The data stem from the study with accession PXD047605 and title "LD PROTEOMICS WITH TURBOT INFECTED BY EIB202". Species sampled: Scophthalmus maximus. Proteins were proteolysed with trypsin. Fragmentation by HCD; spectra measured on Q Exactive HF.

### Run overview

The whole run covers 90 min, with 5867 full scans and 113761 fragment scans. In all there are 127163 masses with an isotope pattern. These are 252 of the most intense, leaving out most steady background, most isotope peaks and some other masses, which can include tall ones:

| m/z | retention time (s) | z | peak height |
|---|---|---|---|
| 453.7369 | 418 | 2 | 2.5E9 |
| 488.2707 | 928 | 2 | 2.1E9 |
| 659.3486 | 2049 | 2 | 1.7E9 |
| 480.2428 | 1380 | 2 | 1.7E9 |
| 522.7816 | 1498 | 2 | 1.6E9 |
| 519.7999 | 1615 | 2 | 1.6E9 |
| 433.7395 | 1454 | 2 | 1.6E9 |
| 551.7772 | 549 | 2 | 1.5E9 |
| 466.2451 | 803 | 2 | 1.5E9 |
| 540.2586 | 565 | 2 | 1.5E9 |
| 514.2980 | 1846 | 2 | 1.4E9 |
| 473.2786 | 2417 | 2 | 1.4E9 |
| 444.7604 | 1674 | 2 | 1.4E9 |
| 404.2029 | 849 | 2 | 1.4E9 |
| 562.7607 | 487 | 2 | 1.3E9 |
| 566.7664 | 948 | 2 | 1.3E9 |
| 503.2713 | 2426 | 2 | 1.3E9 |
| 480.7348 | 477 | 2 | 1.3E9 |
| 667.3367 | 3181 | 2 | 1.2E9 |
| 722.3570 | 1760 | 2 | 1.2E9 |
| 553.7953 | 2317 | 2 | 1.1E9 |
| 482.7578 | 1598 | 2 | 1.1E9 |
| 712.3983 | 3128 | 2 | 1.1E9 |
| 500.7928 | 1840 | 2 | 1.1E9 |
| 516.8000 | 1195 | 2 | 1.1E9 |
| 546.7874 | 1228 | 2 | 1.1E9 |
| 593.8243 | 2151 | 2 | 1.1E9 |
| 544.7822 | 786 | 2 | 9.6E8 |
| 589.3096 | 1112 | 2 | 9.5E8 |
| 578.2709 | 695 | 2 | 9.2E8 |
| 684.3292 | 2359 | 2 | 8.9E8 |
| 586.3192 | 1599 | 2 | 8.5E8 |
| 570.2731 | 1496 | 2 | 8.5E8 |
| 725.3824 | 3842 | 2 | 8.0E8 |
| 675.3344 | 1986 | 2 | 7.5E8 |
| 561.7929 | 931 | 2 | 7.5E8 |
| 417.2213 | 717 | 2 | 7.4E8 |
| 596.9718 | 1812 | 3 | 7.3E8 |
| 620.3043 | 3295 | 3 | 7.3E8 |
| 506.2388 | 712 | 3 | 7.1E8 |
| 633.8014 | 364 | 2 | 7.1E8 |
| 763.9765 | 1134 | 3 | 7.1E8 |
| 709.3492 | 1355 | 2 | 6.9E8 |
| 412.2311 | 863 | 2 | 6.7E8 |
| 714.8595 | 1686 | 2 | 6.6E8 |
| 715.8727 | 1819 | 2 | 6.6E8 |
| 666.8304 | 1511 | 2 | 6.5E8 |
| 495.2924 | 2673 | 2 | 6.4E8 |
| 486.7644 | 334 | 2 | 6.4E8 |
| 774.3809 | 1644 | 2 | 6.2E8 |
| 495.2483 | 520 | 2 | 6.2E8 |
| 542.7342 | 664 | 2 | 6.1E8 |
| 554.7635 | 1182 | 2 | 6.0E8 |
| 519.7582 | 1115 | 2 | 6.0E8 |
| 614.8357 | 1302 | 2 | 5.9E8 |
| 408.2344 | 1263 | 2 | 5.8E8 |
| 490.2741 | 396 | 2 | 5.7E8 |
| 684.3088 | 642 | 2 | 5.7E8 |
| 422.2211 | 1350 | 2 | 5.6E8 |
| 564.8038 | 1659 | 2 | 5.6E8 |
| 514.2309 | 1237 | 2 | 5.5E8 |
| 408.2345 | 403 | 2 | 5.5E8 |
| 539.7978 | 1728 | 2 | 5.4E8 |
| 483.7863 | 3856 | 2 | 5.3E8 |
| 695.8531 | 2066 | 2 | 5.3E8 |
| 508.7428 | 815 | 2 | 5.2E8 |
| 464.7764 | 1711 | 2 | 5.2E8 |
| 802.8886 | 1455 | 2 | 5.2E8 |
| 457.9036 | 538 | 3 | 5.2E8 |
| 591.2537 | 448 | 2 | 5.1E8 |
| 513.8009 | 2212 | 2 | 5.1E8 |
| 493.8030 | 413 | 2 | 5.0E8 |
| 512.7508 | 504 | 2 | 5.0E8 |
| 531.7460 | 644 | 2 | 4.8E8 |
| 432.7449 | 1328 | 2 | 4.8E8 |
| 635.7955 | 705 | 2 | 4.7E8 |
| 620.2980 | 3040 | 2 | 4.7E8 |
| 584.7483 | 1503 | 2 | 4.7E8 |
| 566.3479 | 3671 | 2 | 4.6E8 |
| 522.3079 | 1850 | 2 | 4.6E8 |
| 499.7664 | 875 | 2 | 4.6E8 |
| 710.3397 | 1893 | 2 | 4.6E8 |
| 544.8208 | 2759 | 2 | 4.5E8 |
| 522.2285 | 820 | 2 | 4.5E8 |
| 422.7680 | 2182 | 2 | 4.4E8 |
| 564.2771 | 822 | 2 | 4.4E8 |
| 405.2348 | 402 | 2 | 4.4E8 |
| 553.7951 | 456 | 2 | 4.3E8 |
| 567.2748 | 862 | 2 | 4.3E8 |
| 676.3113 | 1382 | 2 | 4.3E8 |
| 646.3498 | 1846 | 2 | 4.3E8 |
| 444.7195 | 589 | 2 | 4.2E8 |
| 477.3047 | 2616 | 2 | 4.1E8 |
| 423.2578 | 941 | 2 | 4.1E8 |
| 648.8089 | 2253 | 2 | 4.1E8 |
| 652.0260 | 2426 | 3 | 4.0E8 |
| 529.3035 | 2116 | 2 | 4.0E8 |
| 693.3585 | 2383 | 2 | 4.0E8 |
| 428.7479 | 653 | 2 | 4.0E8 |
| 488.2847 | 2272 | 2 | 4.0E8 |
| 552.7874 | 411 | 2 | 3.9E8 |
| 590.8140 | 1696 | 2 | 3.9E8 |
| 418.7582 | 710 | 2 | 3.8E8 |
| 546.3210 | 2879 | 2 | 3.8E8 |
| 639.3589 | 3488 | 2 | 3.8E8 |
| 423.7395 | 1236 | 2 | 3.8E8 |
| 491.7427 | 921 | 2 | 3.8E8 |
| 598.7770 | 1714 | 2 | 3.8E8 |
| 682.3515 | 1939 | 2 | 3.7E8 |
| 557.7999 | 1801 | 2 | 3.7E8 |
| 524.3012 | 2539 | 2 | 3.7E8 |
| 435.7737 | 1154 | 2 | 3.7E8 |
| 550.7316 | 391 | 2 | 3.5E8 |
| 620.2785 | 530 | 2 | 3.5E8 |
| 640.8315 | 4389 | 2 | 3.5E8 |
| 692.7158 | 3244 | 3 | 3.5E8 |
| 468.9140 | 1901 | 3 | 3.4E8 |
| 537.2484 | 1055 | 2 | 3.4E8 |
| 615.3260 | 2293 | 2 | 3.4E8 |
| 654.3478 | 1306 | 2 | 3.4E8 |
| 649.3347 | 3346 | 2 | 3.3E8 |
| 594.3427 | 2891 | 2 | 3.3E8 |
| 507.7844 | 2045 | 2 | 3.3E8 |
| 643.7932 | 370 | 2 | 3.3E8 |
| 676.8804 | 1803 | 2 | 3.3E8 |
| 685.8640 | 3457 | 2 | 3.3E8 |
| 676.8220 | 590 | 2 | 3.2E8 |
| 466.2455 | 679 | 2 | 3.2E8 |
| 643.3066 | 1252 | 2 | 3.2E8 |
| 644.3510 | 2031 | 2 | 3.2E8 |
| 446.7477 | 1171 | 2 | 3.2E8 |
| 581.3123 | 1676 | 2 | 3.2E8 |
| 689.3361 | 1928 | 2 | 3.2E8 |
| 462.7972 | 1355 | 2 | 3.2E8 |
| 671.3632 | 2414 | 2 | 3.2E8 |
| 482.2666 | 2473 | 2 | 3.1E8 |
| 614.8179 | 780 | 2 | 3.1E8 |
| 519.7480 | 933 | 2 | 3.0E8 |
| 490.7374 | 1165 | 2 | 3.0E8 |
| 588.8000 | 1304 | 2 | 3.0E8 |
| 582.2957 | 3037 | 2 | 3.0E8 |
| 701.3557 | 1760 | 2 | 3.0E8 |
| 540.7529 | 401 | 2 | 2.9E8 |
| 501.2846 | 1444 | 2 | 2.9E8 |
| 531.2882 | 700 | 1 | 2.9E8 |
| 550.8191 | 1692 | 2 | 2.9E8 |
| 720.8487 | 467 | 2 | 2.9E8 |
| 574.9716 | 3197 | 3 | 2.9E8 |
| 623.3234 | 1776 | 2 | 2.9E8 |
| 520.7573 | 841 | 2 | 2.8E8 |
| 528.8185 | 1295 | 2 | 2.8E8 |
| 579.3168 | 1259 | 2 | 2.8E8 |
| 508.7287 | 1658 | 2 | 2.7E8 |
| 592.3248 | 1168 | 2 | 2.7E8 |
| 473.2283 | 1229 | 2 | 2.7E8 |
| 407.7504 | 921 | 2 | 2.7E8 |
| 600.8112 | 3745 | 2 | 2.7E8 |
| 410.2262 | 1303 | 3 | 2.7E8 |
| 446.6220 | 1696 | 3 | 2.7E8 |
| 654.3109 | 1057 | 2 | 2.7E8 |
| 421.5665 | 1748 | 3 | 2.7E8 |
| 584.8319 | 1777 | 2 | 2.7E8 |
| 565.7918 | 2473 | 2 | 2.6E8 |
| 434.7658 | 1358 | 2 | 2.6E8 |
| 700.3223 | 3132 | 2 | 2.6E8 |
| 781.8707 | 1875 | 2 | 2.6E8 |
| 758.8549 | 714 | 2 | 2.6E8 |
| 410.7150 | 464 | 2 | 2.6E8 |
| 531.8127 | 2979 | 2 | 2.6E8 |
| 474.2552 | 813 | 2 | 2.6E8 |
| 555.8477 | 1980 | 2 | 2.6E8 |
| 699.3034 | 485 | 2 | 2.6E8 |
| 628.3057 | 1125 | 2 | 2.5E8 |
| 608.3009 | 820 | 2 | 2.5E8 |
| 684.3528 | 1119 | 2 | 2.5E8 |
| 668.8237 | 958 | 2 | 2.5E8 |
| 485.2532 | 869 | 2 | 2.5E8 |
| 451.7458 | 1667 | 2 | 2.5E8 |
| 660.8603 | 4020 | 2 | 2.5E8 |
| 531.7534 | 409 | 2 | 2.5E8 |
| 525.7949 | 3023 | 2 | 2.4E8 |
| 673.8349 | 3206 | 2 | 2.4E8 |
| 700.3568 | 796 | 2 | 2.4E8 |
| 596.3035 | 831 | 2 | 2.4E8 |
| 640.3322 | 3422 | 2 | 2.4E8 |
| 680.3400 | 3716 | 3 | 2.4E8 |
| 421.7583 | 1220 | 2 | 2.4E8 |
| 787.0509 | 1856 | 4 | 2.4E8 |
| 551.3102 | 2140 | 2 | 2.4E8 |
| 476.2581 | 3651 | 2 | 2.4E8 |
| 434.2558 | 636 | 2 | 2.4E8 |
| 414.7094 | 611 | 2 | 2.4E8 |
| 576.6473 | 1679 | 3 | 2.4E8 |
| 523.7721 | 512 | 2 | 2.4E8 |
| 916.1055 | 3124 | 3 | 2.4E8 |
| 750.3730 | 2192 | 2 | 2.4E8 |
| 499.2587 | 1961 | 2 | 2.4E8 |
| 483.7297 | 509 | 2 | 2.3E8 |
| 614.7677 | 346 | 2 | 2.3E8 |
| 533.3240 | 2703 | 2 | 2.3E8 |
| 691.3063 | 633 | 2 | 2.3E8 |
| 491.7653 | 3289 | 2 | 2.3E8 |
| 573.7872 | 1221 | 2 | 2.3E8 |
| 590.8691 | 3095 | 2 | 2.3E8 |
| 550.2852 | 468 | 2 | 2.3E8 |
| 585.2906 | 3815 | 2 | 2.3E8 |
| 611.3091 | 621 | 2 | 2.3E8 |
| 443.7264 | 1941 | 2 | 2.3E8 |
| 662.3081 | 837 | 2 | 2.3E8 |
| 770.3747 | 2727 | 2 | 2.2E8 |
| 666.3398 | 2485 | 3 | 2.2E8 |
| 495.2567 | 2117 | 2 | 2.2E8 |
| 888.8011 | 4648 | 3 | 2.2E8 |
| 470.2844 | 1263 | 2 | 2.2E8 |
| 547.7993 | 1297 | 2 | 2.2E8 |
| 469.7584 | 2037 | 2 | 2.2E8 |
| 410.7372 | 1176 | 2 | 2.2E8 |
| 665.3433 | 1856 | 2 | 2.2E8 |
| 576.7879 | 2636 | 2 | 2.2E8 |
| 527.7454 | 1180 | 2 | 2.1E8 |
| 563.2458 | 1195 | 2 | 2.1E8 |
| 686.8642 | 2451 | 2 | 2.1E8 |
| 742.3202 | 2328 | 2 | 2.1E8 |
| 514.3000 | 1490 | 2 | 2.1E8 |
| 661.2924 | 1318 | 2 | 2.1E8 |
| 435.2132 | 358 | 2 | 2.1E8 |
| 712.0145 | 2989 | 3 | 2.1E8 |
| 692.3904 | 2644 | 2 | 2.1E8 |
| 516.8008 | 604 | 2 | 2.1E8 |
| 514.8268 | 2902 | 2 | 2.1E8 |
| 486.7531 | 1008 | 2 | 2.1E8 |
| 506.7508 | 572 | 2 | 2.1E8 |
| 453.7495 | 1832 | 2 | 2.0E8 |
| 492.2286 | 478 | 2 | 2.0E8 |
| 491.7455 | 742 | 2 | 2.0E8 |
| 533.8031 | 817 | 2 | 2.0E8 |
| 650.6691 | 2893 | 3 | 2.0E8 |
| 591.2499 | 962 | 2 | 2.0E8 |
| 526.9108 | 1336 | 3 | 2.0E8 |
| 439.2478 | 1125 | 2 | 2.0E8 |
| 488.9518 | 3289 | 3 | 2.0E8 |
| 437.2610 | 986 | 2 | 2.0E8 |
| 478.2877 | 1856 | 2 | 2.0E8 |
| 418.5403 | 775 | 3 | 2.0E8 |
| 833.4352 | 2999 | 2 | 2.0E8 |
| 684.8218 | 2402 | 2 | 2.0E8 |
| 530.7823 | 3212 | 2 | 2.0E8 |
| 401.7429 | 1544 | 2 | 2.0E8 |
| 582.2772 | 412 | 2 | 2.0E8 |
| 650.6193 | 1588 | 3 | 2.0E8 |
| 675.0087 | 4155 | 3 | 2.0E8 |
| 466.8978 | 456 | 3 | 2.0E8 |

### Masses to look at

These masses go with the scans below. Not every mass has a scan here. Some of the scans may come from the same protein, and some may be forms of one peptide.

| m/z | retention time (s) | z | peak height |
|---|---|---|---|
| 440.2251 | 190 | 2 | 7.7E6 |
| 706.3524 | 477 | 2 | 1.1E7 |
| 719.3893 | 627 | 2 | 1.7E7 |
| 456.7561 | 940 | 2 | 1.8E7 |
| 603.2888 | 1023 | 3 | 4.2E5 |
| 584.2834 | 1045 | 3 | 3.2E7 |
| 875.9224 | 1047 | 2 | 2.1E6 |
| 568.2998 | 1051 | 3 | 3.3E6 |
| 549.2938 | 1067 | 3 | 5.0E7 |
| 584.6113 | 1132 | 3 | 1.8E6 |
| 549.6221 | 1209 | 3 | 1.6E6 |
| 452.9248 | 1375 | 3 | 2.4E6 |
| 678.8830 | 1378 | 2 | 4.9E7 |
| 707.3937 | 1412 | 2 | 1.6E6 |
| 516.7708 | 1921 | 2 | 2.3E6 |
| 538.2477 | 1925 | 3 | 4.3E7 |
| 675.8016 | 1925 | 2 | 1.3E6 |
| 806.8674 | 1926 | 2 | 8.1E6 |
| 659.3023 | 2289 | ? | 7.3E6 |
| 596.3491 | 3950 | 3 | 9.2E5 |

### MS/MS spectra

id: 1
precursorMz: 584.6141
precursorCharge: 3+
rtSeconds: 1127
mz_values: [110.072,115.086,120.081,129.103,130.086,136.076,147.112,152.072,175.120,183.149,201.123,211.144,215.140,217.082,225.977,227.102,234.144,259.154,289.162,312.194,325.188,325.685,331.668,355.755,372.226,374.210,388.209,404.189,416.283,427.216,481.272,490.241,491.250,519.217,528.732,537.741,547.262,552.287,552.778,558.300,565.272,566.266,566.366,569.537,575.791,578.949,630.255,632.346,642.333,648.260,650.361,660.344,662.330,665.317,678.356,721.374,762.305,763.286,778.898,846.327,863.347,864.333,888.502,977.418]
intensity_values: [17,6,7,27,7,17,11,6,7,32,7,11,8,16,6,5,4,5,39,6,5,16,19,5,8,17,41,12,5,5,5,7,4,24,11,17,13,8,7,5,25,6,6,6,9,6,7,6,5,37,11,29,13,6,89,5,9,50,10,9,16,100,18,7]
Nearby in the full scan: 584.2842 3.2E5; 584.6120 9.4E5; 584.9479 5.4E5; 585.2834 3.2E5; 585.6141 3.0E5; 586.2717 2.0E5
Interpreted peaks: 175.120 = y1, 289.162 = y2, 404.189 = y3, 519.217 = y4, 648.260 = y5, 763.286 = y6, 864.333 = y7, 977.418 = y8, 537.741 = y9(2+), 565.272 = b5, 678.356 = b6, 388.209 = b7(2+), 888.502 = b8, 630.255 = y5-H2O, 846.327 = y7-H2O, 528.732 = y9-H2O(2+), 490.241 = b4-H2O, 547.262 = b5-H2O, 660.344 = b6-H2O, 215.140 = a2, 650.361 = a6, 183.149 = internal IP-CO, 211.144 = internal IP, 217.082 = internal TD, 312.194 = internal PIT, 427.216 = internal PITD, 110.072 = imm(H)
Rank 1: ELQHGIPITDEN(deam)DNR - high, 99%
Source protein: Sidoreflexin (F2P81_007669, A0A6A4T8A2)

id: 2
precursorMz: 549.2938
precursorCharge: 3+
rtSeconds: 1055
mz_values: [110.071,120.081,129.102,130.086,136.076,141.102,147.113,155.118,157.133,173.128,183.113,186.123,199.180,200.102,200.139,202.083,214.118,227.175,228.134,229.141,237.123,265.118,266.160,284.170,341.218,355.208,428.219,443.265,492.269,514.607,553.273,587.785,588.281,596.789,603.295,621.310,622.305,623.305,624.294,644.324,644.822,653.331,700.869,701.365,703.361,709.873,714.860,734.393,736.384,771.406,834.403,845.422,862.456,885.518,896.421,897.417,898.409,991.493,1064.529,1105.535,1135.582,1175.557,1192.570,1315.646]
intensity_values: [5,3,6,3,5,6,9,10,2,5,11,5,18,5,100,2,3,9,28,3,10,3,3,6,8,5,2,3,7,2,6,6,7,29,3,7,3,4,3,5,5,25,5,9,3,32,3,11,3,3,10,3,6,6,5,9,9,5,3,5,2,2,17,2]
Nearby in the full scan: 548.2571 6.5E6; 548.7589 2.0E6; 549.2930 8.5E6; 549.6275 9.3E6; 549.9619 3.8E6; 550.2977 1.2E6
Interpreted peaks: 147.113 = y1, 284.170 = y2, 355.208 = y3, 492.269 = y4, 621.310 = y5, 734.393 = y6, 862.456 = y7, 991.493 = y8, 1105.535 = y9, 553.273 = y9(2+), 1192.570 = y10, 596.789 = y10(2+), 653.331 = y11(2+), 709.873 = y12(2+), 228.134 = b2, 341.218 = b3, 129.102 = y1-H2O, 130.086 = y1-NH3, 266.160 = y2-H2O, 603.295 = y5-H2O, 845.422 = y7-NH3, 587.785 = y10-H2O(2+), 588.281 = y10-NH3(2+), 644.324 = y11-H2O(2+), 644.822 = y11-NH3(2+), 700.869 = y12-H2O(2+), 701.365 = y12-NH3(2+), 200.139 = a2, 199.180 = internal IL-CO, 202.083 = internal SN, 227.175 = internal IL, 110.071 = imm(H)
Rank 1: NILLSNEQLEHAHK - high, 99%
Source protein: Sidoreflexin (F2P81_007669, A0A6A4T8A2)

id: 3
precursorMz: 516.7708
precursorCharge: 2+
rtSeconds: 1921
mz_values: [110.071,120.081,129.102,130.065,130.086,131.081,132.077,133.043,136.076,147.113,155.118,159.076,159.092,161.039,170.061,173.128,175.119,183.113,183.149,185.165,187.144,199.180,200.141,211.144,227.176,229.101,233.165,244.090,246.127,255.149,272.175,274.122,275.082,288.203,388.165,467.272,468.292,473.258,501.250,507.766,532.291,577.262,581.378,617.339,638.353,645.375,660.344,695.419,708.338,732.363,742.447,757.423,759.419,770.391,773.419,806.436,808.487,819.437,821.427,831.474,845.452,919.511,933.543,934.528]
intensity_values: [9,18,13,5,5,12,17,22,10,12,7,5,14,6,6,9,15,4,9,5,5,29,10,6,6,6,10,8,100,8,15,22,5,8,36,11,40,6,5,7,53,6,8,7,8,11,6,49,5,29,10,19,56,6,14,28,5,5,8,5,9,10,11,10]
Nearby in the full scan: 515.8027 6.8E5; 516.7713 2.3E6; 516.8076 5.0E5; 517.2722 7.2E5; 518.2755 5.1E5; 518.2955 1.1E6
Interpreted peaks: 175.119 = y1, 532.291 = y4, 645.375 = y5, 759.419 = y6, 274.122 = b2, 388.165 = b3, 501.250 = b4, 468.292 = y4-CH4SO, 581.378 = y5-CH4SO, 695.419 = y6-CH4SO, 133.043 = a1, 246.127 = a2, 507.766 = precursor-H2O(2+)
Rank 1: C(cam)INIPLM(ox)R - fairly high, 95%
Source protein: Sidoreflexin (F2P81_007669, A0A6A4T8A2)

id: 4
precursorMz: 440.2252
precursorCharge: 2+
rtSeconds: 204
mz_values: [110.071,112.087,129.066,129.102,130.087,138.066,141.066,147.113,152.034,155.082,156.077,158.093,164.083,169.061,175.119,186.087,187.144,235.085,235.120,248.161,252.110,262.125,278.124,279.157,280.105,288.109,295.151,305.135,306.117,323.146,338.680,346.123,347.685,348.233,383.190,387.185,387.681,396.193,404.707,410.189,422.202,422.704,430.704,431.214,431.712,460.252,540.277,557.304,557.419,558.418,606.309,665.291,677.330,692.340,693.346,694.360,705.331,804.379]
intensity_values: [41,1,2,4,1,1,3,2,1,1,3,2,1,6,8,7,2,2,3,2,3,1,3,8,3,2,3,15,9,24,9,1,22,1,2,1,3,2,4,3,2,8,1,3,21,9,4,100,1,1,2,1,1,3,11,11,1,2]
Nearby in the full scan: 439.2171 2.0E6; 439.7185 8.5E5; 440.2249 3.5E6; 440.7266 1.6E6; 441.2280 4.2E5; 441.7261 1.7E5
Interpreted peaks: 175.119 = y1, 460.252 = y4, 557.304 = y5, 279.157 = y5(2+), 694.360 = y6, 347.685 = y6(2+), 404.707 = y7(2+), 186.087 = b2, 323.146 = b3, 705.331 = b7, 540.277 = y5-NH3, 677.330 = y6-NH3, 338.680 = y6-H2O(2+), 396.193 = y7-NH3(2+), 169.061 = b2-NH3, 305.135 = b3-H2O, 306.117 = b3-NH3, 158.093 = a2, 295.151 = a3, 431.712 = precursor-NH3(2+), 155.082 = internal PG, 235.120 = internal HP, 252.110 = internal NH, 383.190 = internal PGVE, 110.071 = imm(H), 112.087 = imm(R-NH3)
Rank 1: ANHPGVER - high, 99%
Source protein: Sidoreflexin (F2P81_007669, A0A6A4T8A2)

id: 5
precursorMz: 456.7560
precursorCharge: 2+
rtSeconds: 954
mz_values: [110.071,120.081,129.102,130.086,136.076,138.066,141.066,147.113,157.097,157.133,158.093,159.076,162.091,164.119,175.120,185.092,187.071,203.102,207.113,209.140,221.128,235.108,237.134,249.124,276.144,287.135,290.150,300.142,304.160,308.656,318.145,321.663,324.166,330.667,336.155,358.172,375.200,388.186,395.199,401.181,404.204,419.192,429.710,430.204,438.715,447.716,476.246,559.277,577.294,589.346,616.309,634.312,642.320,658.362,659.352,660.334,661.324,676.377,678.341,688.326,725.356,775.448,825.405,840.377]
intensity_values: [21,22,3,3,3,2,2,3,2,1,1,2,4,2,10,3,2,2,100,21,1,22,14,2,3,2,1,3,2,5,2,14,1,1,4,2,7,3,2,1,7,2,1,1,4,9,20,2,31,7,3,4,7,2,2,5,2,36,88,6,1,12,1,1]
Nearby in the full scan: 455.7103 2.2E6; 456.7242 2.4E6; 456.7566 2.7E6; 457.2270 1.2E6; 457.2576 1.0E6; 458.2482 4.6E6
Interpreted peaks: 175.120 = y1, 589.346 = y5, 676.377 = y6, 775.448 = y7, 237.134 = b2, 324.166 = b3, 158.093 = y1-NH3, 658.362 = y6-H2O, 659.352 = y6-NH3, 209.140 = a2, 110.071 = imm(H), 120.081 = imm(F)
Rank 1: HVSPLFGR - high, 98%
Source protein: Sidoreflexin (F2P81_007669, A0A6A4T8A2)

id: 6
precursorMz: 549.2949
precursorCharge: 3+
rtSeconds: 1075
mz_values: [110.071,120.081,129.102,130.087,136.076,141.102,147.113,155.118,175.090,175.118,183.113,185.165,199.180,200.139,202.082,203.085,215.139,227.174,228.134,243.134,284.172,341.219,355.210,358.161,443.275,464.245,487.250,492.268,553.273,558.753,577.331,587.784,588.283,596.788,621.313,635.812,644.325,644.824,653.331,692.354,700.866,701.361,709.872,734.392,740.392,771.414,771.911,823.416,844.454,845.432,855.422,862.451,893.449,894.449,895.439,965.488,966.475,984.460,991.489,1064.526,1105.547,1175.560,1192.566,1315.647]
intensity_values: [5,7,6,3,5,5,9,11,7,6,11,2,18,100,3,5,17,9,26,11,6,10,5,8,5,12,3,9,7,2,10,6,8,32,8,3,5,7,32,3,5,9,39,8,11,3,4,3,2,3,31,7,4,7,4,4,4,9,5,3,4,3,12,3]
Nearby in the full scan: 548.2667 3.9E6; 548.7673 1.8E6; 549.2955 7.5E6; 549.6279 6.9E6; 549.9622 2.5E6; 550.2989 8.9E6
Same precursor as scan 2 and at about the same time. The peaks in common include scan 2's y7, y8, y9, y9(2+), y10, y10(2+), y11(2+) and y12(2+).
Interpreted peaks: 147.113 = y1, 284.172 = y2, 355.210 = y3, 492.268 = y4, 621.313 = y5, 734.392 = y6, 862.451 = y7, 991.489 = y8, 1105.547 = y9, 553.273 = y9(2+), 1192.566 = y10, 596.788 = y10(2+), 653.331 = y11(2+), 709.872 = y12(2+), 228.134 = b2, 341.219 = b3, 129.102 = y1-H2O, 130.087 = y1-NH3, 844.454 = y7-H2O, 845.432 = y7-NH3, 487.250 = y8-H2O(2+), 587.784 = y10-H2O(2+), 588.283 = y10-NH3(2+), 644.325 = y11-H2O(2+), 644.824 = y11-NH3(2+), 700.866 = y12-H2O(2+), 701.361 = y12-NH3(2+), 200.139 = a2, 199.180 = internal IL-CO, 202.082 = internal SN, 215.139 = internal LE-CO, 227.174 = internal IL, 243.134 = internal LE, 110.071 = imm(H)
Rank 1: NILLSNEQLEHAHK - high, 99%
Source protein: Sidoreflexin (F2P81_007669, A0A6A4T8A2)

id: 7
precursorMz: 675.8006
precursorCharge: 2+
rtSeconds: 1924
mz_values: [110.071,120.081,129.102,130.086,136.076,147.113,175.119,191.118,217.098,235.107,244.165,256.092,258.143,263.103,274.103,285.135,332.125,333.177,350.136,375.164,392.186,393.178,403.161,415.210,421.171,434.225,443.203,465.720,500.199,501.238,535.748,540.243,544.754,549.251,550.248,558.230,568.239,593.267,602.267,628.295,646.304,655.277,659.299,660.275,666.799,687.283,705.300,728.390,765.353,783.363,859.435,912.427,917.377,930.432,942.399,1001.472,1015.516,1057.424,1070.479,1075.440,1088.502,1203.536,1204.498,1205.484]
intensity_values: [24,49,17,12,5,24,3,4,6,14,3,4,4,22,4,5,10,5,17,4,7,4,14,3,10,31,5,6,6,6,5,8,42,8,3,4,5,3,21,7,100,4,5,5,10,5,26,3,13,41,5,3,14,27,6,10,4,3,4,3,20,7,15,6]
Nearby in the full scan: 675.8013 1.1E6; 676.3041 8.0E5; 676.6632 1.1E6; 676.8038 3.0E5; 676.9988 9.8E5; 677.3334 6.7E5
Interpreted peaks: 147.113 = y1, 333.177 = y3, 434.225 = y4, 549.251 = y5, 646.304 = y6, 783.363 = y7, 392.186 = y7(2+), 930.432 = y8, 465.720 = y8(2+), 1001.472 = y9, 501.238 = y9(2+), 1088.502 = y10, 544.754 = y10(2+), 1203.536 = y11, 602.267 = y11(2+), 263.103 = b2, 350.136 = b3, 421.171 = b4, 568.239 = b5, 705.300 = b6, 917.377 = b8, 1075.440 = b10, 1204.498 = b11, 129.102 = y1-H2O, 130.086 = y1-NH3, 258.143 = y2-H2O, 628.295 = y6-H2O, 765.353 = y7-H2O, 912.427 = y8-H2O, 535.748 = y10-H2O(2+), 593.267 = y11-H2O(2+), 332.125 = b3-H2O, 403.161 = b4-H2O, 687.283 = b6-H2O, 235.107 = a2, 393.178 = a4, 540.243 = a5, 666.799 = precursor-H2O(2+), 256.092 = internal DSA-H2O, 274.103 = internal DSA, 285.135 = internal FH, 443.203 = internal SAFH, 500.199 = internal PDTGE, 110.071 = imm(H), 120.081 = imm(F)
Rank 1: FDSAFHPDTGEK - high, 99%
Source protein: Sidoreflexin (F2P81_007669, A0A6A4T8A2)

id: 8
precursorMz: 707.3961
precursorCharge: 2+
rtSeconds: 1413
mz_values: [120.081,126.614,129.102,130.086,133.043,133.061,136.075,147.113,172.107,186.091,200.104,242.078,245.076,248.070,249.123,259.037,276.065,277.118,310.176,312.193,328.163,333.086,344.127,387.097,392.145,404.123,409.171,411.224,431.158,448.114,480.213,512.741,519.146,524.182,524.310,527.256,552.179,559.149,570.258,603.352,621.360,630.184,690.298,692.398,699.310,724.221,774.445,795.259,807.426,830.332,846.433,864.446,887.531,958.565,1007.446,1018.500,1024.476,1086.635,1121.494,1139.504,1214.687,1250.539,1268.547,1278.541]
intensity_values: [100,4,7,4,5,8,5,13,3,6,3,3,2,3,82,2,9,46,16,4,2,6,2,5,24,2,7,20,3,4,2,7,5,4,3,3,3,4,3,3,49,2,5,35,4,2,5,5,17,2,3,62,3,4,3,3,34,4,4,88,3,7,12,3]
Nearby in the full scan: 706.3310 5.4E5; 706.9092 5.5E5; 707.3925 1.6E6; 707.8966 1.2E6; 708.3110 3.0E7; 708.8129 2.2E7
Interpreted peaks: none
Rank 1: no peptide assigned

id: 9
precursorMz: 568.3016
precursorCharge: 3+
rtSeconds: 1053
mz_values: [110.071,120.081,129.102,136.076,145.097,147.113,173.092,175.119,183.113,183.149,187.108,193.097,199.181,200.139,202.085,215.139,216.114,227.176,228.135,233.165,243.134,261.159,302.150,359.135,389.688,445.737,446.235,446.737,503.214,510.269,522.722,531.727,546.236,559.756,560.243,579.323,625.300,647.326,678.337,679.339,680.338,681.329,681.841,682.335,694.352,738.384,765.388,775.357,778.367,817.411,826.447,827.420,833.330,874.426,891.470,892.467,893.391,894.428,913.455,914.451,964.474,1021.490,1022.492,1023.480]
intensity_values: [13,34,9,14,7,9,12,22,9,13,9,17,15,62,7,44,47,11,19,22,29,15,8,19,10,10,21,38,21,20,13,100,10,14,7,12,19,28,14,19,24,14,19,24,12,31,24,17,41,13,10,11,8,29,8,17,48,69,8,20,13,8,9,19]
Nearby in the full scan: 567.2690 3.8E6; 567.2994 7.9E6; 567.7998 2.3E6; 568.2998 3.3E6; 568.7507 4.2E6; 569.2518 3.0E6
Interpreted peaks: 147.113 = y1, 678.337 = y5, 625.300 = y10(2+), 738.384 = y12(2+), 228.135 = b2, 129.102 = y1-H2O, 200.139 = a2, 110.071 = imm(H)
Rank 1: NILLSNEQLEHAH(cam)K - very low, 20%; NILLSNEQLEH(cam)AHK - very low, 15%
Source protein: Sidoreflexin (F2P81_007669, A0A6A4T8A2), if the peptide is right

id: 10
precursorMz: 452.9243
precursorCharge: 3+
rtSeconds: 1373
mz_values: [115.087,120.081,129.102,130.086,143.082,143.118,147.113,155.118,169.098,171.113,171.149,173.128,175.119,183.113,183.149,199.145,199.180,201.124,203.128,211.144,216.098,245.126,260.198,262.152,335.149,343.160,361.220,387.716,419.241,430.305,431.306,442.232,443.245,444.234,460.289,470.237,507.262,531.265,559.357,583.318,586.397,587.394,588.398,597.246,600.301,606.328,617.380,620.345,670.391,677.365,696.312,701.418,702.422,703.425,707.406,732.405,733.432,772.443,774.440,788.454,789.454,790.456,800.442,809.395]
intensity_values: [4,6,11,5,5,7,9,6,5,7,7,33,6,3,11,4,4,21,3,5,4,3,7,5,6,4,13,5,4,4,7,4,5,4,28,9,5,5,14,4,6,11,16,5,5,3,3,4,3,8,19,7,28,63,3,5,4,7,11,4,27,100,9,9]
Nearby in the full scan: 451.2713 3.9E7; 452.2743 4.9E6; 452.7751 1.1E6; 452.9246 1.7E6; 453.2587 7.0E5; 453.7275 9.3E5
Interpreted peaks: 175.119 = y1, 262.152 = y2, 361.220 = y3, 460.289 = y4, 559.357 = y5, 774.440 = y7, 143.082 = b2, 470.237 = b5, 583.318 = b6, 245.126 = y2-NH3, 670.391 = y6-NH3, 115.087 = a2
Rank 1: AAQQAISQVVVSR - high, 99%
Source protein: Sidoreflexin (F2P81_007669, A0A6A4T8A2)

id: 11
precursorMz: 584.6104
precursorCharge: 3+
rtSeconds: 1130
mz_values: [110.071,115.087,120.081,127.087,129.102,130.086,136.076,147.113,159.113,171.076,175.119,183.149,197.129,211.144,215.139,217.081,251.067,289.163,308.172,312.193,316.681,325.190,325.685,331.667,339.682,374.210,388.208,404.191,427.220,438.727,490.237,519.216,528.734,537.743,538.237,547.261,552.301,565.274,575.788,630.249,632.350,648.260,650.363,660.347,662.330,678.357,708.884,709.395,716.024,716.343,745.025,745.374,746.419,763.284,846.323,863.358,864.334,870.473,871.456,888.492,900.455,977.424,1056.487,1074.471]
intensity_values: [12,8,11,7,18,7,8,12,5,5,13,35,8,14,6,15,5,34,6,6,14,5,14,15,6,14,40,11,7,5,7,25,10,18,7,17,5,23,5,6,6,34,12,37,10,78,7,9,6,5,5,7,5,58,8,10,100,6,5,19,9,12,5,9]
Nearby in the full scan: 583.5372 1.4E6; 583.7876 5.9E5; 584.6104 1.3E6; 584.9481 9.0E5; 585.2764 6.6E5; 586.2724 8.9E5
The same precursor as scan 1 and at about the same time. The peaks in common include that scan's y2, y3, y4, y5, y6, y7, y8 and y9(2+).
Interpreted peaks: 175.119 = y1, 289.163 = y2, 404.191 = y3, 519.216 = y4, 648.260 = y5, 763.284 = y6, 864.334 = y7, 977.424 = y8, 1074.471 = y9, 537.743 = y9(2+), 565.274 = b5, 678.357 = b6, 339.682 = b6(2+), 388.208 = b7(2+), 888.492 = b8, 630.249 = y5-H2O, 846.323 = y7-H2O, 528.734 = y9-H2O(2+), 490.237 = b4-H2O, 547.261 = b5-H2O, 660.347 = b6-H2O, 215.139 = a2, 650.363 = a6, 183.149 = internal IP-CO, 211.144 = internal IP, 217.081 = internal TD, 308.172 = internal HGI, 312.193 = internal PIT, 427.220 = internal PITD, 110.071 = imm(H)
Rank 1: ELQHGIPITDEN(deam)DNR - high, 98%
Source protein: Sidoreflexin (F2P81_007669, A0A6A4T8A2)

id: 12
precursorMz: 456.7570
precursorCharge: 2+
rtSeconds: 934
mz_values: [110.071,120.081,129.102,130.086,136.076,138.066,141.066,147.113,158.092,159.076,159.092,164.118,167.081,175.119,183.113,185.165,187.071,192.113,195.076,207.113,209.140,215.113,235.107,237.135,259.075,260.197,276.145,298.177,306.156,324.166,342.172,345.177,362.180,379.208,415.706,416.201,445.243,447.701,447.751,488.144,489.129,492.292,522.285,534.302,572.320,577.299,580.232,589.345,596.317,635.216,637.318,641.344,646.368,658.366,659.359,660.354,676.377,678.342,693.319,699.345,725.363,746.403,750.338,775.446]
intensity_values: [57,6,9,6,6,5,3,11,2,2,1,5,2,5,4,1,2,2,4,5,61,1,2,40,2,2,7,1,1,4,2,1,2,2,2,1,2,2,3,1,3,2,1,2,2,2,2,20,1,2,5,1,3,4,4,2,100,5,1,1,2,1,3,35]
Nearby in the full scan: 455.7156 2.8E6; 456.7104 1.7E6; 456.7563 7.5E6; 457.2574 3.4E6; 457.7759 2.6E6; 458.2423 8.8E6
The same precursor as scan 5 and at about the same time. The peaks in common include scan 5's b2, b3, y1, y5, y6 and y7.
Interpreted peaks: 175.119 = y1, 379.208 = y3, 492.292 = y4, 589.345 = y5, 676.377 = y6, 775.446 = y7, 237.135 = b2, 324.166 = b3, 534.302 = b5, 158.092 = y1-NH3, 215.113 = y2-NH3, 362.180 = y3-NH3, 572.320 = y5-NH3, 658.366 = y6-H2O, 306.156 = b3-H2O, 209.140 = a2, 447.751 = precursor-H2O(2+), 298.177 = internal SPL, 445.243 = internal SPLF, 110.071 = imm(H), 120.081 = imm(F)
Rank 1: HVSPLFGR - high, 99%
Source protein: Sidoreflexin (F2P81_007669, A0A6A4T8A2)

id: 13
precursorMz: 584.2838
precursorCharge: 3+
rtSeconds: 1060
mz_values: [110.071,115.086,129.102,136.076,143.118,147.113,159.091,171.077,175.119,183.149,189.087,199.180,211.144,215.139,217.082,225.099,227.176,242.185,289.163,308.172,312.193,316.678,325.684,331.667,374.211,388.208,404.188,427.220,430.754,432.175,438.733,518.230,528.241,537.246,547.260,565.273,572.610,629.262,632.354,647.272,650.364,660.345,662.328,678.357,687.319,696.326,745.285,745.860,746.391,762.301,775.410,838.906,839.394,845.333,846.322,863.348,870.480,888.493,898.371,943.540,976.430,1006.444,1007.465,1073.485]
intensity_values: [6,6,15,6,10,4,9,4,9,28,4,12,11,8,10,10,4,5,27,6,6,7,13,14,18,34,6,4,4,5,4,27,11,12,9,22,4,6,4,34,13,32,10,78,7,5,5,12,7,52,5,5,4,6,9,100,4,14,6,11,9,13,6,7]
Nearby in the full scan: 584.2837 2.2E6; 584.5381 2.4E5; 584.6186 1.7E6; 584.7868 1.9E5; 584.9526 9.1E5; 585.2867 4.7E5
Relative to scan 11, the neutral mass is about 0.98 Da lighter. The peaks in common include that scan's b5, b6, b7(2+), b8, y1, y2 and y3. Shifted by that mass: scan 11's y4 to 518.230, y5 to 647.272, y6 to 762.301, y7 to 863.348, y8 to 976.430.
Interpreted peaks: 175.119 = y1, 289.163 = y2, 404.188 = y3, 518.230 = y4, 647.272 = y5, 762.301 = y6, 863.348 = y7, 432.175 = y7(2+), 976.430 = y8, 1073.485 = y9, 537.246 = y9(2+), 565.273 = b5, 678.357 = b6, 775.410 = b7, 388.208 = b7(2+), 888.493 = b8, 629.262 = y5-H2O, 845.333 = y7-H2O, 846.322 = y7-NH3, 528.241 = y9-H2O(2+), 547.260 = b5-H2O, 660.345 = b6-H2O, 870.480 = b8-H2O, 215.139 = a2, 650.364 = a6, 183.149 = internal IP-CO, 189.087 = internal TD-CO, 211.144 = internal IP, 217.082 = internal TD, 308.172 = internal HGI, 312.193 = internal PIT, 427.220 = internal PITD, 110.071 = imm(H)
Rank 1: ELQHGIPITDENDNR - high, 99%
Source protein: Sidoreflexin (F2P81_007669, A0A6A4T8A2)

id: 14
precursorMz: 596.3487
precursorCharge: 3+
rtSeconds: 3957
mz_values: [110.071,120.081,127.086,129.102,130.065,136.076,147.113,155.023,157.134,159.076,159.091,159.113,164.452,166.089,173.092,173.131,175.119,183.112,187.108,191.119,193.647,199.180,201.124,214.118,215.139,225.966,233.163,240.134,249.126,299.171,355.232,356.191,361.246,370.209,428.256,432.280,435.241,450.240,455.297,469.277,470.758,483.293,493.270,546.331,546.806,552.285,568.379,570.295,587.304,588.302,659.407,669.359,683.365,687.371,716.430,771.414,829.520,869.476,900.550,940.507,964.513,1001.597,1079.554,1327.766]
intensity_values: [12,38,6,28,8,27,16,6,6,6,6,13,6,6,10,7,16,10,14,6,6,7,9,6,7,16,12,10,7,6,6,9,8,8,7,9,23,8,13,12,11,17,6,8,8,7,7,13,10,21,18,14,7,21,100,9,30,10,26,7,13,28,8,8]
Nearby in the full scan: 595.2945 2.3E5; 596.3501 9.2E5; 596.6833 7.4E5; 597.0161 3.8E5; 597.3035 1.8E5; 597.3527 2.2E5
Interpreted peaks: 147.113 = y1, 361.246 = y3, 432.280 = y4, 546.331 = y5, 659.407 = y6, 716.430 = y7, 829.520 = y8, 900.550 = y9, 1001.597 = y10, 187.108 = b2, 588.302 = b7, 687.371 = b8, 129.102 = y1-H2O, 240.134 = b3-H2O, 570.295 = b7-H2O, 669.359 = b8-H2O, 869.476 = b10-H2O, 940.507 = b11-H2O, 159.113 = a2, 159.076 = internal SA, 173.092 = internal AT, 173.131 = internal VT-CO, 183.112 = internal VT-H2O, 201.124 = internal VT, 215.139 = internal LT, 299.171 = internal LNA, 355.232 = internal ALGL, 356.191 = internal GLNA
Rank 1: VSATTGAVVTALGLNALTK - high, 99%
Source protein: Sidoreflexin (F2P81_007669, A0A6A4T8A2)

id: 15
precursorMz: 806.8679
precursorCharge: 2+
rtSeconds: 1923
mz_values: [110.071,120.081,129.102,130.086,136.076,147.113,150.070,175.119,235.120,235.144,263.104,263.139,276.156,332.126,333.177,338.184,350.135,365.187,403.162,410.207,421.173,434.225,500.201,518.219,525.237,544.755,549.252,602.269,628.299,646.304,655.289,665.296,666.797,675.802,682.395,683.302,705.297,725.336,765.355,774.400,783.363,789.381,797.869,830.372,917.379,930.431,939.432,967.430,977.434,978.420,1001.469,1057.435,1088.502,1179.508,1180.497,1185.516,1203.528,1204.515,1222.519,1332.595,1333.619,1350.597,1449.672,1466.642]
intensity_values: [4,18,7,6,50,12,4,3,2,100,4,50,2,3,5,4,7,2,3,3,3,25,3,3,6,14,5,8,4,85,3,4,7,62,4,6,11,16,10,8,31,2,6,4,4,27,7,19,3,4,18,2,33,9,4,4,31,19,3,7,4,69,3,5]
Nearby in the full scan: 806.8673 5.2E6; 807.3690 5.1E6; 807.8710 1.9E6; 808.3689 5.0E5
Relative to scan 7, this peptide measures about 262.13 Da heavier. The two peak together, so the shorter may have broken off the longer in the ion source. Shared peaks include scan 7's y6, y7, y8, y9, y10, y10(2+), y11 and y11(2+). Moved by the same mass: that scan's b2 to 525.237 (b4 here), b4 to 683.302 (b6 here), b5 to 830.372 (b7 here), b6 to 967.430 (b8 here), b8 to 1179.508 (b10 here).
Interpreted peaks: 147.113 = y1, 276.156 = y2, 333.177 = y3, 434.225 = y4, 549.252 = y5, 646.304 = y6, 783.363 = y7, 930.431 = y8, 1001.469 = y9, 1088.502 = y10, 544.755 = y10(2+), 1203.528 = y11, 602.269 = y11(2+), 1350.597 = y12, 675.802 = y12(2+), 1449.672 = y13, 725.336 = y13(2+), 263.139 = b2, 410.207 = b3, 525.237 = b4, 683.302 = b6, 830.372 = b7, 967.430 = b8, 1179.508 = b10, 129.102 = y1-H2O, 130.086 = y1-NH3, 628.299 = y6-H2O, 765.355 = y7-H2O, 1185.516 = y11-H2O, 1332.595 = y12-H2O, 666.797 = y12-H2O(2+), 665.296 = b6-H2O, 235.144 = a2, 939.432 = a8, 797.869 = precursor-H2O(2+), 235.120 = internal HP, 263.104 = internal FD, 332.126 = internal FDS-H2O, 350.135 = internal FDS, 421.173 = internal FDSA, 500.201 = internal PDTGE, 110.071 = imm(H), 120.081 = imm(F), 136.076 = imm(Y)
Rank 1: YVFDSAFHPDTGEK - high, 99%
Source protein: Sidoreflexin (F2P81_007669, A0A6A4T8A2)

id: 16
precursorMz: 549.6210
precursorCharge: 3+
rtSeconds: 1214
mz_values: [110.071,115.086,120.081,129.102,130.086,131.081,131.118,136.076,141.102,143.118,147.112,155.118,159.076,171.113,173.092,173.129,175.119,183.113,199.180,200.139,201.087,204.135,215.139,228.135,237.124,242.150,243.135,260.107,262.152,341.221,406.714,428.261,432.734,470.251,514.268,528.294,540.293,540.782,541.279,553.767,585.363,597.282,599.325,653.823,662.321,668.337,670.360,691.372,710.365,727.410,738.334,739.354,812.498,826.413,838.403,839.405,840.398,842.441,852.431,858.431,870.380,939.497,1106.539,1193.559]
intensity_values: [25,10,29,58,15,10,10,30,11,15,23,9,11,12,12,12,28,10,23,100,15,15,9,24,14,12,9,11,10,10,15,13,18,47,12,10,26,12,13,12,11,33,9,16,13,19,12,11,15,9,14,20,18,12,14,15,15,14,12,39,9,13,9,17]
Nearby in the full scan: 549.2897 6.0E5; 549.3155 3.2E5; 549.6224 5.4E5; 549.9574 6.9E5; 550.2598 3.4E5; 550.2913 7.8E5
Against scan 6, this peptide measures about 0.98 Da heavier. Recurring here: that scan's b2, b3 and y1. Shifted by that mass, divided by the ion's charge: that scan's y9 to 1106.539, y9(2+) to 553.767, y10 to 1193.559, y10(2+) to 597.282, y11(2+) to 653.823.
Interpreted peaks: 147.112 = y1, 1106.539 = y9, 553.767 = y9(2+), 1193.559 = y10, 597.282 = y10(2+), 653.823 = y11(2+), 710.365 = y12(2+), 228.135 = b2, 341.221 = b3, 129.102 = y1-H2O, 130.086 = y1-NH3, 200.139 = a2, 110.071 = imm(H)
Rank 1: NILLSN(deam)EQLEHAHK - medium, 65%
Source protein: Sidoreflexin (F2P81_007669, A0A6A4T8A2), if the peptide is right

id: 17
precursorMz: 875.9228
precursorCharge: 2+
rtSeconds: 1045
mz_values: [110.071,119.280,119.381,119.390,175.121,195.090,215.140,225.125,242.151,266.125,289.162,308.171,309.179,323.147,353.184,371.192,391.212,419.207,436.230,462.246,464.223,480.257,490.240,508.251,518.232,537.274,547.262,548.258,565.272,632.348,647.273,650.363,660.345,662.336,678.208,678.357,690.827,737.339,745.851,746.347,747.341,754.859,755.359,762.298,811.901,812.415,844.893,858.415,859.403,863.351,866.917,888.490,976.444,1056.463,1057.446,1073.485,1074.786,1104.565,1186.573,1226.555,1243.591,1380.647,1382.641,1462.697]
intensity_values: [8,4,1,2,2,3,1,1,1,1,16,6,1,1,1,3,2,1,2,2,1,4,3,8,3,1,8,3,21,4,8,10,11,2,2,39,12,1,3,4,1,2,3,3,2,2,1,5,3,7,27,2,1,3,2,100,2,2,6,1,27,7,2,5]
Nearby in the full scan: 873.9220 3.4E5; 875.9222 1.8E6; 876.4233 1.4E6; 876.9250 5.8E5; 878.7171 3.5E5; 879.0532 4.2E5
Same neutral mass as scan 13, in a different charge state and at about the same time. Recurring here: scan 13's y1, y2, y4, y5, y6, y7, y8 and y9.
Interpreted peaks: 175.121 = y1, 289.162 = y2, 518.232 = y4, 647.273 = y5, 762.298 = y6, 863.351 = y7, 976.444 = y8, 1073.485 = y9, 1186.573 = y10, 1243.591 = y11, 1380.647 = y12, 690.827 = y12(2+), 754.859 = y13(2+), 371.192 = b3, 508.251 = b4, 565.272 = b5, 678.357 = b6, 888.490 = b8, 1104.565 = b10, 1462.697 = b13, 1056.463 = y9-NH3, 1226.555 = y11-NH3, 745.851 = y13-H2O(2+), 746.347 = y13-NH3(2+), 225.125 = b2-H2O, 353.184 = b3-H2O, 490.240 = b4-H2O, 547.262 = b5-H2O, 660.345 = b6-H2O, 215.140 = a2, 480.257 = a4, 537.274 = a5, 650.363 = a6, 866.917 = precursor-H2O(2+), 195.090 = internal HG, 242.151 = internal LQ, 266.125 = internal QH, 308.171 = internal HGI, 323.147 = internal QHG, 436.230 = internal LQHG, 110.071 = imm(H), 755.359 = y13(2+) 13C
Rank 1: ELQHGIPITDENDNR - high, 99%
Source protein: Sidoreflexin (F2P81_007669, A0A6A4T8A2)

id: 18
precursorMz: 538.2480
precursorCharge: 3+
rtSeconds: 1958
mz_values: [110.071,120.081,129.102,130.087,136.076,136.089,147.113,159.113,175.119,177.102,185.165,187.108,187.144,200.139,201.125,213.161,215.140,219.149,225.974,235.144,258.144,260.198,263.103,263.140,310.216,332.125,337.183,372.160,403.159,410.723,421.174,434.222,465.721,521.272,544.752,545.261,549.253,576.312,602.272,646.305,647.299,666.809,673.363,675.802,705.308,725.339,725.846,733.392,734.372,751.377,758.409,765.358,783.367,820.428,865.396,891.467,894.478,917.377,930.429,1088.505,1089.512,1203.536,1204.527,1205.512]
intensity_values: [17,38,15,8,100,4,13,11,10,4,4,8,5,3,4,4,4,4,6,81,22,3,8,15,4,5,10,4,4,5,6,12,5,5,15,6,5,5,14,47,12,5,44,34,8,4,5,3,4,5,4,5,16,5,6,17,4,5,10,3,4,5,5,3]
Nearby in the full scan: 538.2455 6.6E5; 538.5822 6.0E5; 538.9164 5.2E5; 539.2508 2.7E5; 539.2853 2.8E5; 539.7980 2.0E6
Same neutral mass as scan 15, in a different charge state. The peaks in common include that scan's y7, y8, y10, y10(2+), y11, y11(2+), y12(2+) and y13(2+).
Interpreted peaks: 147.113 = y1, 434.222 = y4, 549.253 = y5, 646.305 = y6, 783.367 = y7, 930.429 = y8, 465.721 = y8(2+), 1088.505 = y10, 544.752 = y10(2+), 1203.536 = y11, 602.272 = y11(2+), 675.802 = y12(2+), 725.339 = y13(2+), 263.140 = b2, 129.102 = y1-H2O, 130.087 = y1-NH3, 258.144 = y2-H2O, 765.358 = y7-H2O, 235.144 = a2, 263.103 = internal FD, 421.174 = internal FDSA, 110.071 = imm(H), 120.081 = imm(F), 136.076 = imm(Y), 725.846 = y13(2+) 13C, 1089.512 = y10 13C
Rank 1: YVFDSAFHPDTGEK - high, 99%
Source protein: Sidoreflexin (F2P81_007669, A0A6A4T8A2)

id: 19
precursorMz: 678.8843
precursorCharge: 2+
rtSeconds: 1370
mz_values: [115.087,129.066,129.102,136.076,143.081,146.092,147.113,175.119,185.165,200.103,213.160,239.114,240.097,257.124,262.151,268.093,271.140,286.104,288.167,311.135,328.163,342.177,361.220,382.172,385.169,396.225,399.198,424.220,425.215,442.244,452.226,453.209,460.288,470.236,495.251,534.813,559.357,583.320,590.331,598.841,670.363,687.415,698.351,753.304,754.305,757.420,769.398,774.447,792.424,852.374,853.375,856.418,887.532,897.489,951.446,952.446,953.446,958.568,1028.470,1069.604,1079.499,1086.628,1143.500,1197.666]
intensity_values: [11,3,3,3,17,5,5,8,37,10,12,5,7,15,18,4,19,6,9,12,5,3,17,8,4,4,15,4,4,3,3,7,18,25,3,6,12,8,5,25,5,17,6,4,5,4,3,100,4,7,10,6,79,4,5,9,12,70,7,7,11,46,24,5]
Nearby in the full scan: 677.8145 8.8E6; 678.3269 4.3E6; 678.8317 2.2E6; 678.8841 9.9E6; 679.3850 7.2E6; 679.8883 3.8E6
Same neutral mass as scan 10, in a different charge state and at about the same time. Shared peaks include scan 10's b5, b6, y1, y2, y3, y4, y5 and y7.
Interpreted peaks: 175.119 = y1, 262.151 = y2, 361.220 = y3, 460.288 = y4, 559.357 = y5, 687.415 = y6, 774.447 = y7, 887.532 = y8, 958.568 = y9, 1086.628 = y10, 143.081 = b2, 271.140 = b3, 399.198 = b4, 470.236 = b5, 583.320 = b6, 757.420 = y7-NH3, 1069.604 = y10-NH3, 534.813 = y10-H2O(2+), 1197.666 = y11-NH3, 598.841 = y11-H2O(2+), 382.172 = b4-NH3, 452.226 = b5-H2O, 453.209 = b5-NH3, 115.087 = a2, 442.244 = a5, 200.103 = internal AQ, 257.124 = internal QQ, 328.163 = internal AQQ
Rank 1: AAQQAISQVVVSR - high, 99%
Source protein: Sidoreflexin (F2P81_007669, A0A6A4T8A2)

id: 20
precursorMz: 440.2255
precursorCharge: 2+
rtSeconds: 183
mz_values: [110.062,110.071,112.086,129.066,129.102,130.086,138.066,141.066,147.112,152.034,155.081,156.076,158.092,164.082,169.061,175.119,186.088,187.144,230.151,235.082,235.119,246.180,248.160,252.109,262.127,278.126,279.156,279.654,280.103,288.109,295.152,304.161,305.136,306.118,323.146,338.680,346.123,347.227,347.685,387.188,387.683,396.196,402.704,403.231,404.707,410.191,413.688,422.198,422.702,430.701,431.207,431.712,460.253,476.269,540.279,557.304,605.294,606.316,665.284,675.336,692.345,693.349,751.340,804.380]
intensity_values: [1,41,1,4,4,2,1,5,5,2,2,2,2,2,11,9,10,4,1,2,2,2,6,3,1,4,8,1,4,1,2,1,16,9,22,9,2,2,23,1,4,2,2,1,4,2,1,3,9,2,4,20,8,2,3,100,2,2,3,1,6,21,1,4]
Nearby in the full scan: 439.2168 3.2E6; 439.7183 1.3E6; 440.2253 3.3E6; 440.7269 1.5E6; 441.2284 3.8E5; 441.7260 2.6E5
The same precursor as scan 4 and at about the same time. Shared peaks include that scan's b2, b3, y1, y4, y5, y5(2+), y6(2+) and y7(2+).
Interpreted peaks: 175.119 = y1, 304.161 = y2, 403.231 = y3, 460.253 = y4, 557.304 = y5, 279.156 = y5(2+), 347.685 = y6(2+), 404.707 = y7(2+), 186.088 = b2, 323.146 = b3, 540.279 = y5-NH3, 338.680 = y6-H2O(2+), 396.196 = y7-NH3(2+), 169.061 = b2-NH3, 305.136 = b3-H2O, 306.118 = b3-NH3, 158.092 = a2, 295.152 = a3, 431.712 = precursor-NH3(2+), 155.081 = internal PG, 235.119 = internal HP, 252.109 = internal NH, 110.071 = imm(H), 112.086 = imm(R-NH3)
Rank 1: ANHPGVER - high, 99%
Source protein: Sidoreflexin (F2P81_007669, A0A6A4T8A2)

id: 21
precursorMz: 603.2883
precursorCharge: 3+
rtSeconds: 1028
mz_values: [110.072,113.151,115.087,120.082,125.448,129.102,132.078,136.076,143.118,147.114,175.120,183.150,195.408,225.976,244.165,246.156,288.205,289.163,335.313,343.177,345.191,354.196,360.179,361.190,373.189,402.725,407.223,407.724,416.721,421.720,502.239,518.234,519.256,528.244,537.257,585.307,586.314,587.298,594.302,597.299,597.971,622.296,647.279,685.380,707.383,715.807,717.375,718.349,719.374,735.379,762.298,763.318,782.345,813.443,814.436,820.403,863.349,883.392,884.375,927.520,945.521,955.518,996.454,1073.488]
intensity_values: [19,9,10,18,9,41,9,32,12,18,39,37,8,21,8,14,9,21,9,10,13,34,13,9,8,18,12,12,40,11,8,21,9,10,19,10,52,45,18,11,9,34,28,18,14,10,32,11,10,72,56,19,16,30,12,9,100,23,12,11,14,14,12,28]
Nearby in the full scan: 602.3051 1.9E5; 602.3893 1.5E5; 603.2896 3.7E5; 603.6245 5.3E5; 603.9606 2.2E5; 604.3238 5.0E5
Interpreted peaks: 175.120 = y1, 289.163 = y2, 518.234 = y4, 647.279 = y5, 762.298 = y6, 863.349 = y7, 1073.488 = y9, 622.296 = b5, 735.379 = b6, 416.721 = b7(2+), 945.521 = b8, 528.244 = y9-H2O(2+), 717.375 = b6-H2O, 718.349 = b6-NH3, 927.520 = b8-H2O, 594.302 = a5, 707.383 = a6, 110.072 = imm(H)
Rank 1: ELQH(cam)GIPITDENDNR - low, 45%; (cam)-ELQHGIPITDENDNR - very low, 15%; E(cam)LQHGIPITDENDNR - very low, 5%
Source protein: Sidoreflexin (F2P81_007669, A0A6A4T8A2), if the peptide is right

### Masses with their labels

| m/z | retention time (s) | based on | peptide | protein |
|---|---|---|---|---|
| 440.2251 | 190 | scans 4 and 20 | ANHPGVER | Sidoreflexin (A0A6A4T8A2) |
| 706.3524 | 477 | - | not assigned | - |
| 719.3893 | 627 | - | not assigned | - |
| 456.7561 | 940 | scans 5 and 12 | HVSPLFGR | Sidoreflexin (A0A6A4T8A2) |
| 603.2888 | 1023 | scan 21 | ELQH(cam)GIPITDENDNR (only a guess) | Sidoreflexin (A0A6A4T8A2), if the peptide is right |
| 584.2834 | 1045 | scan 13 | ELQHGIPITDENDNR | Sidoreflexin (A0A6A4T8A2) |
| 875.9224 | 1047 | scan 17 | ELQHGIPITDENDNR | Sidoreflexin (A0A6A4T8A2) |
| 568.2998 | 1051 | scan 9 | NILLSNEQLEHAH(cam)K (only a guess) | Sidoreflexin (A0A6A4T8A2), if the peptide is right |
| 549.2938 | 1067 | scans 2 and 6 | NILLSNEQLEHAHK | Sidoreflexin (A0A6A4T8A2) |
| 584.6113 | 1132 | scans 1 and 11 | ELQHGIPITDEN(deam)DNR | Sidoreflexin (A0A6A4T8A2) |
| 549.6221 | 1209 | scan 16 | NILLSN(deam)EQLEHAHK (uncertain) | Sidoreflexin (A0A6A4T8A2), if the peptide is right |
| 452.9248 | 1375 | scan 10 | AAQQAISQVVVSR | Sidoreflexin (A0A6A4T8A2) |
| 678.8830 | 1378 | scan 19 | AAQQAISQVVVSR | Sidoreflexin (A0A6A4T8A2) |
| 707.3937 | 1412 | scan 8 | not assigned | - |
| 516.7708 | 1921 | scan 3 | C(cam)INIPLM(ox)R | Sidoreflexin (A0A6A4T8A2) |
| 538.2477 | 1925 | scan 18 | YVFDSAFHPDTGEK | Sidoreflexin (A0A6A4T8A2) |
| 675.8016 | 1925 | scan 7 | FDSAFHPDTGEK | Sidoreflexin (A0A6A4T8A2) |
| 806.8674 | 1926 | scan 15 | YVFDSAFHPDTGEK | Sidoreflexin (A0A6A4T8A2) |
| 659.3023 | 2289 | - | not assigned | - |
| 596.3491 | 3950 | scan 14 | VSATTGAVVTALGLNALTK | Sidoreflexin (A0A6A4T8A2) |

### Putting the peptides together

- Scans 1, 2, 3, 4, 5, 6, 7, 10, 11, 12, 13, 14, 15, 17, 18, 19 and 20: 9 peptides of Sidoreflexin (F2P81_007669, A0A6A4T8A2). These scans cover residues 100-113, 137-150, 216-242, 254-261, 264-278, 285-297 and 372-379 of its 386 residues. Scans 9, 16 and 21 may belong here too.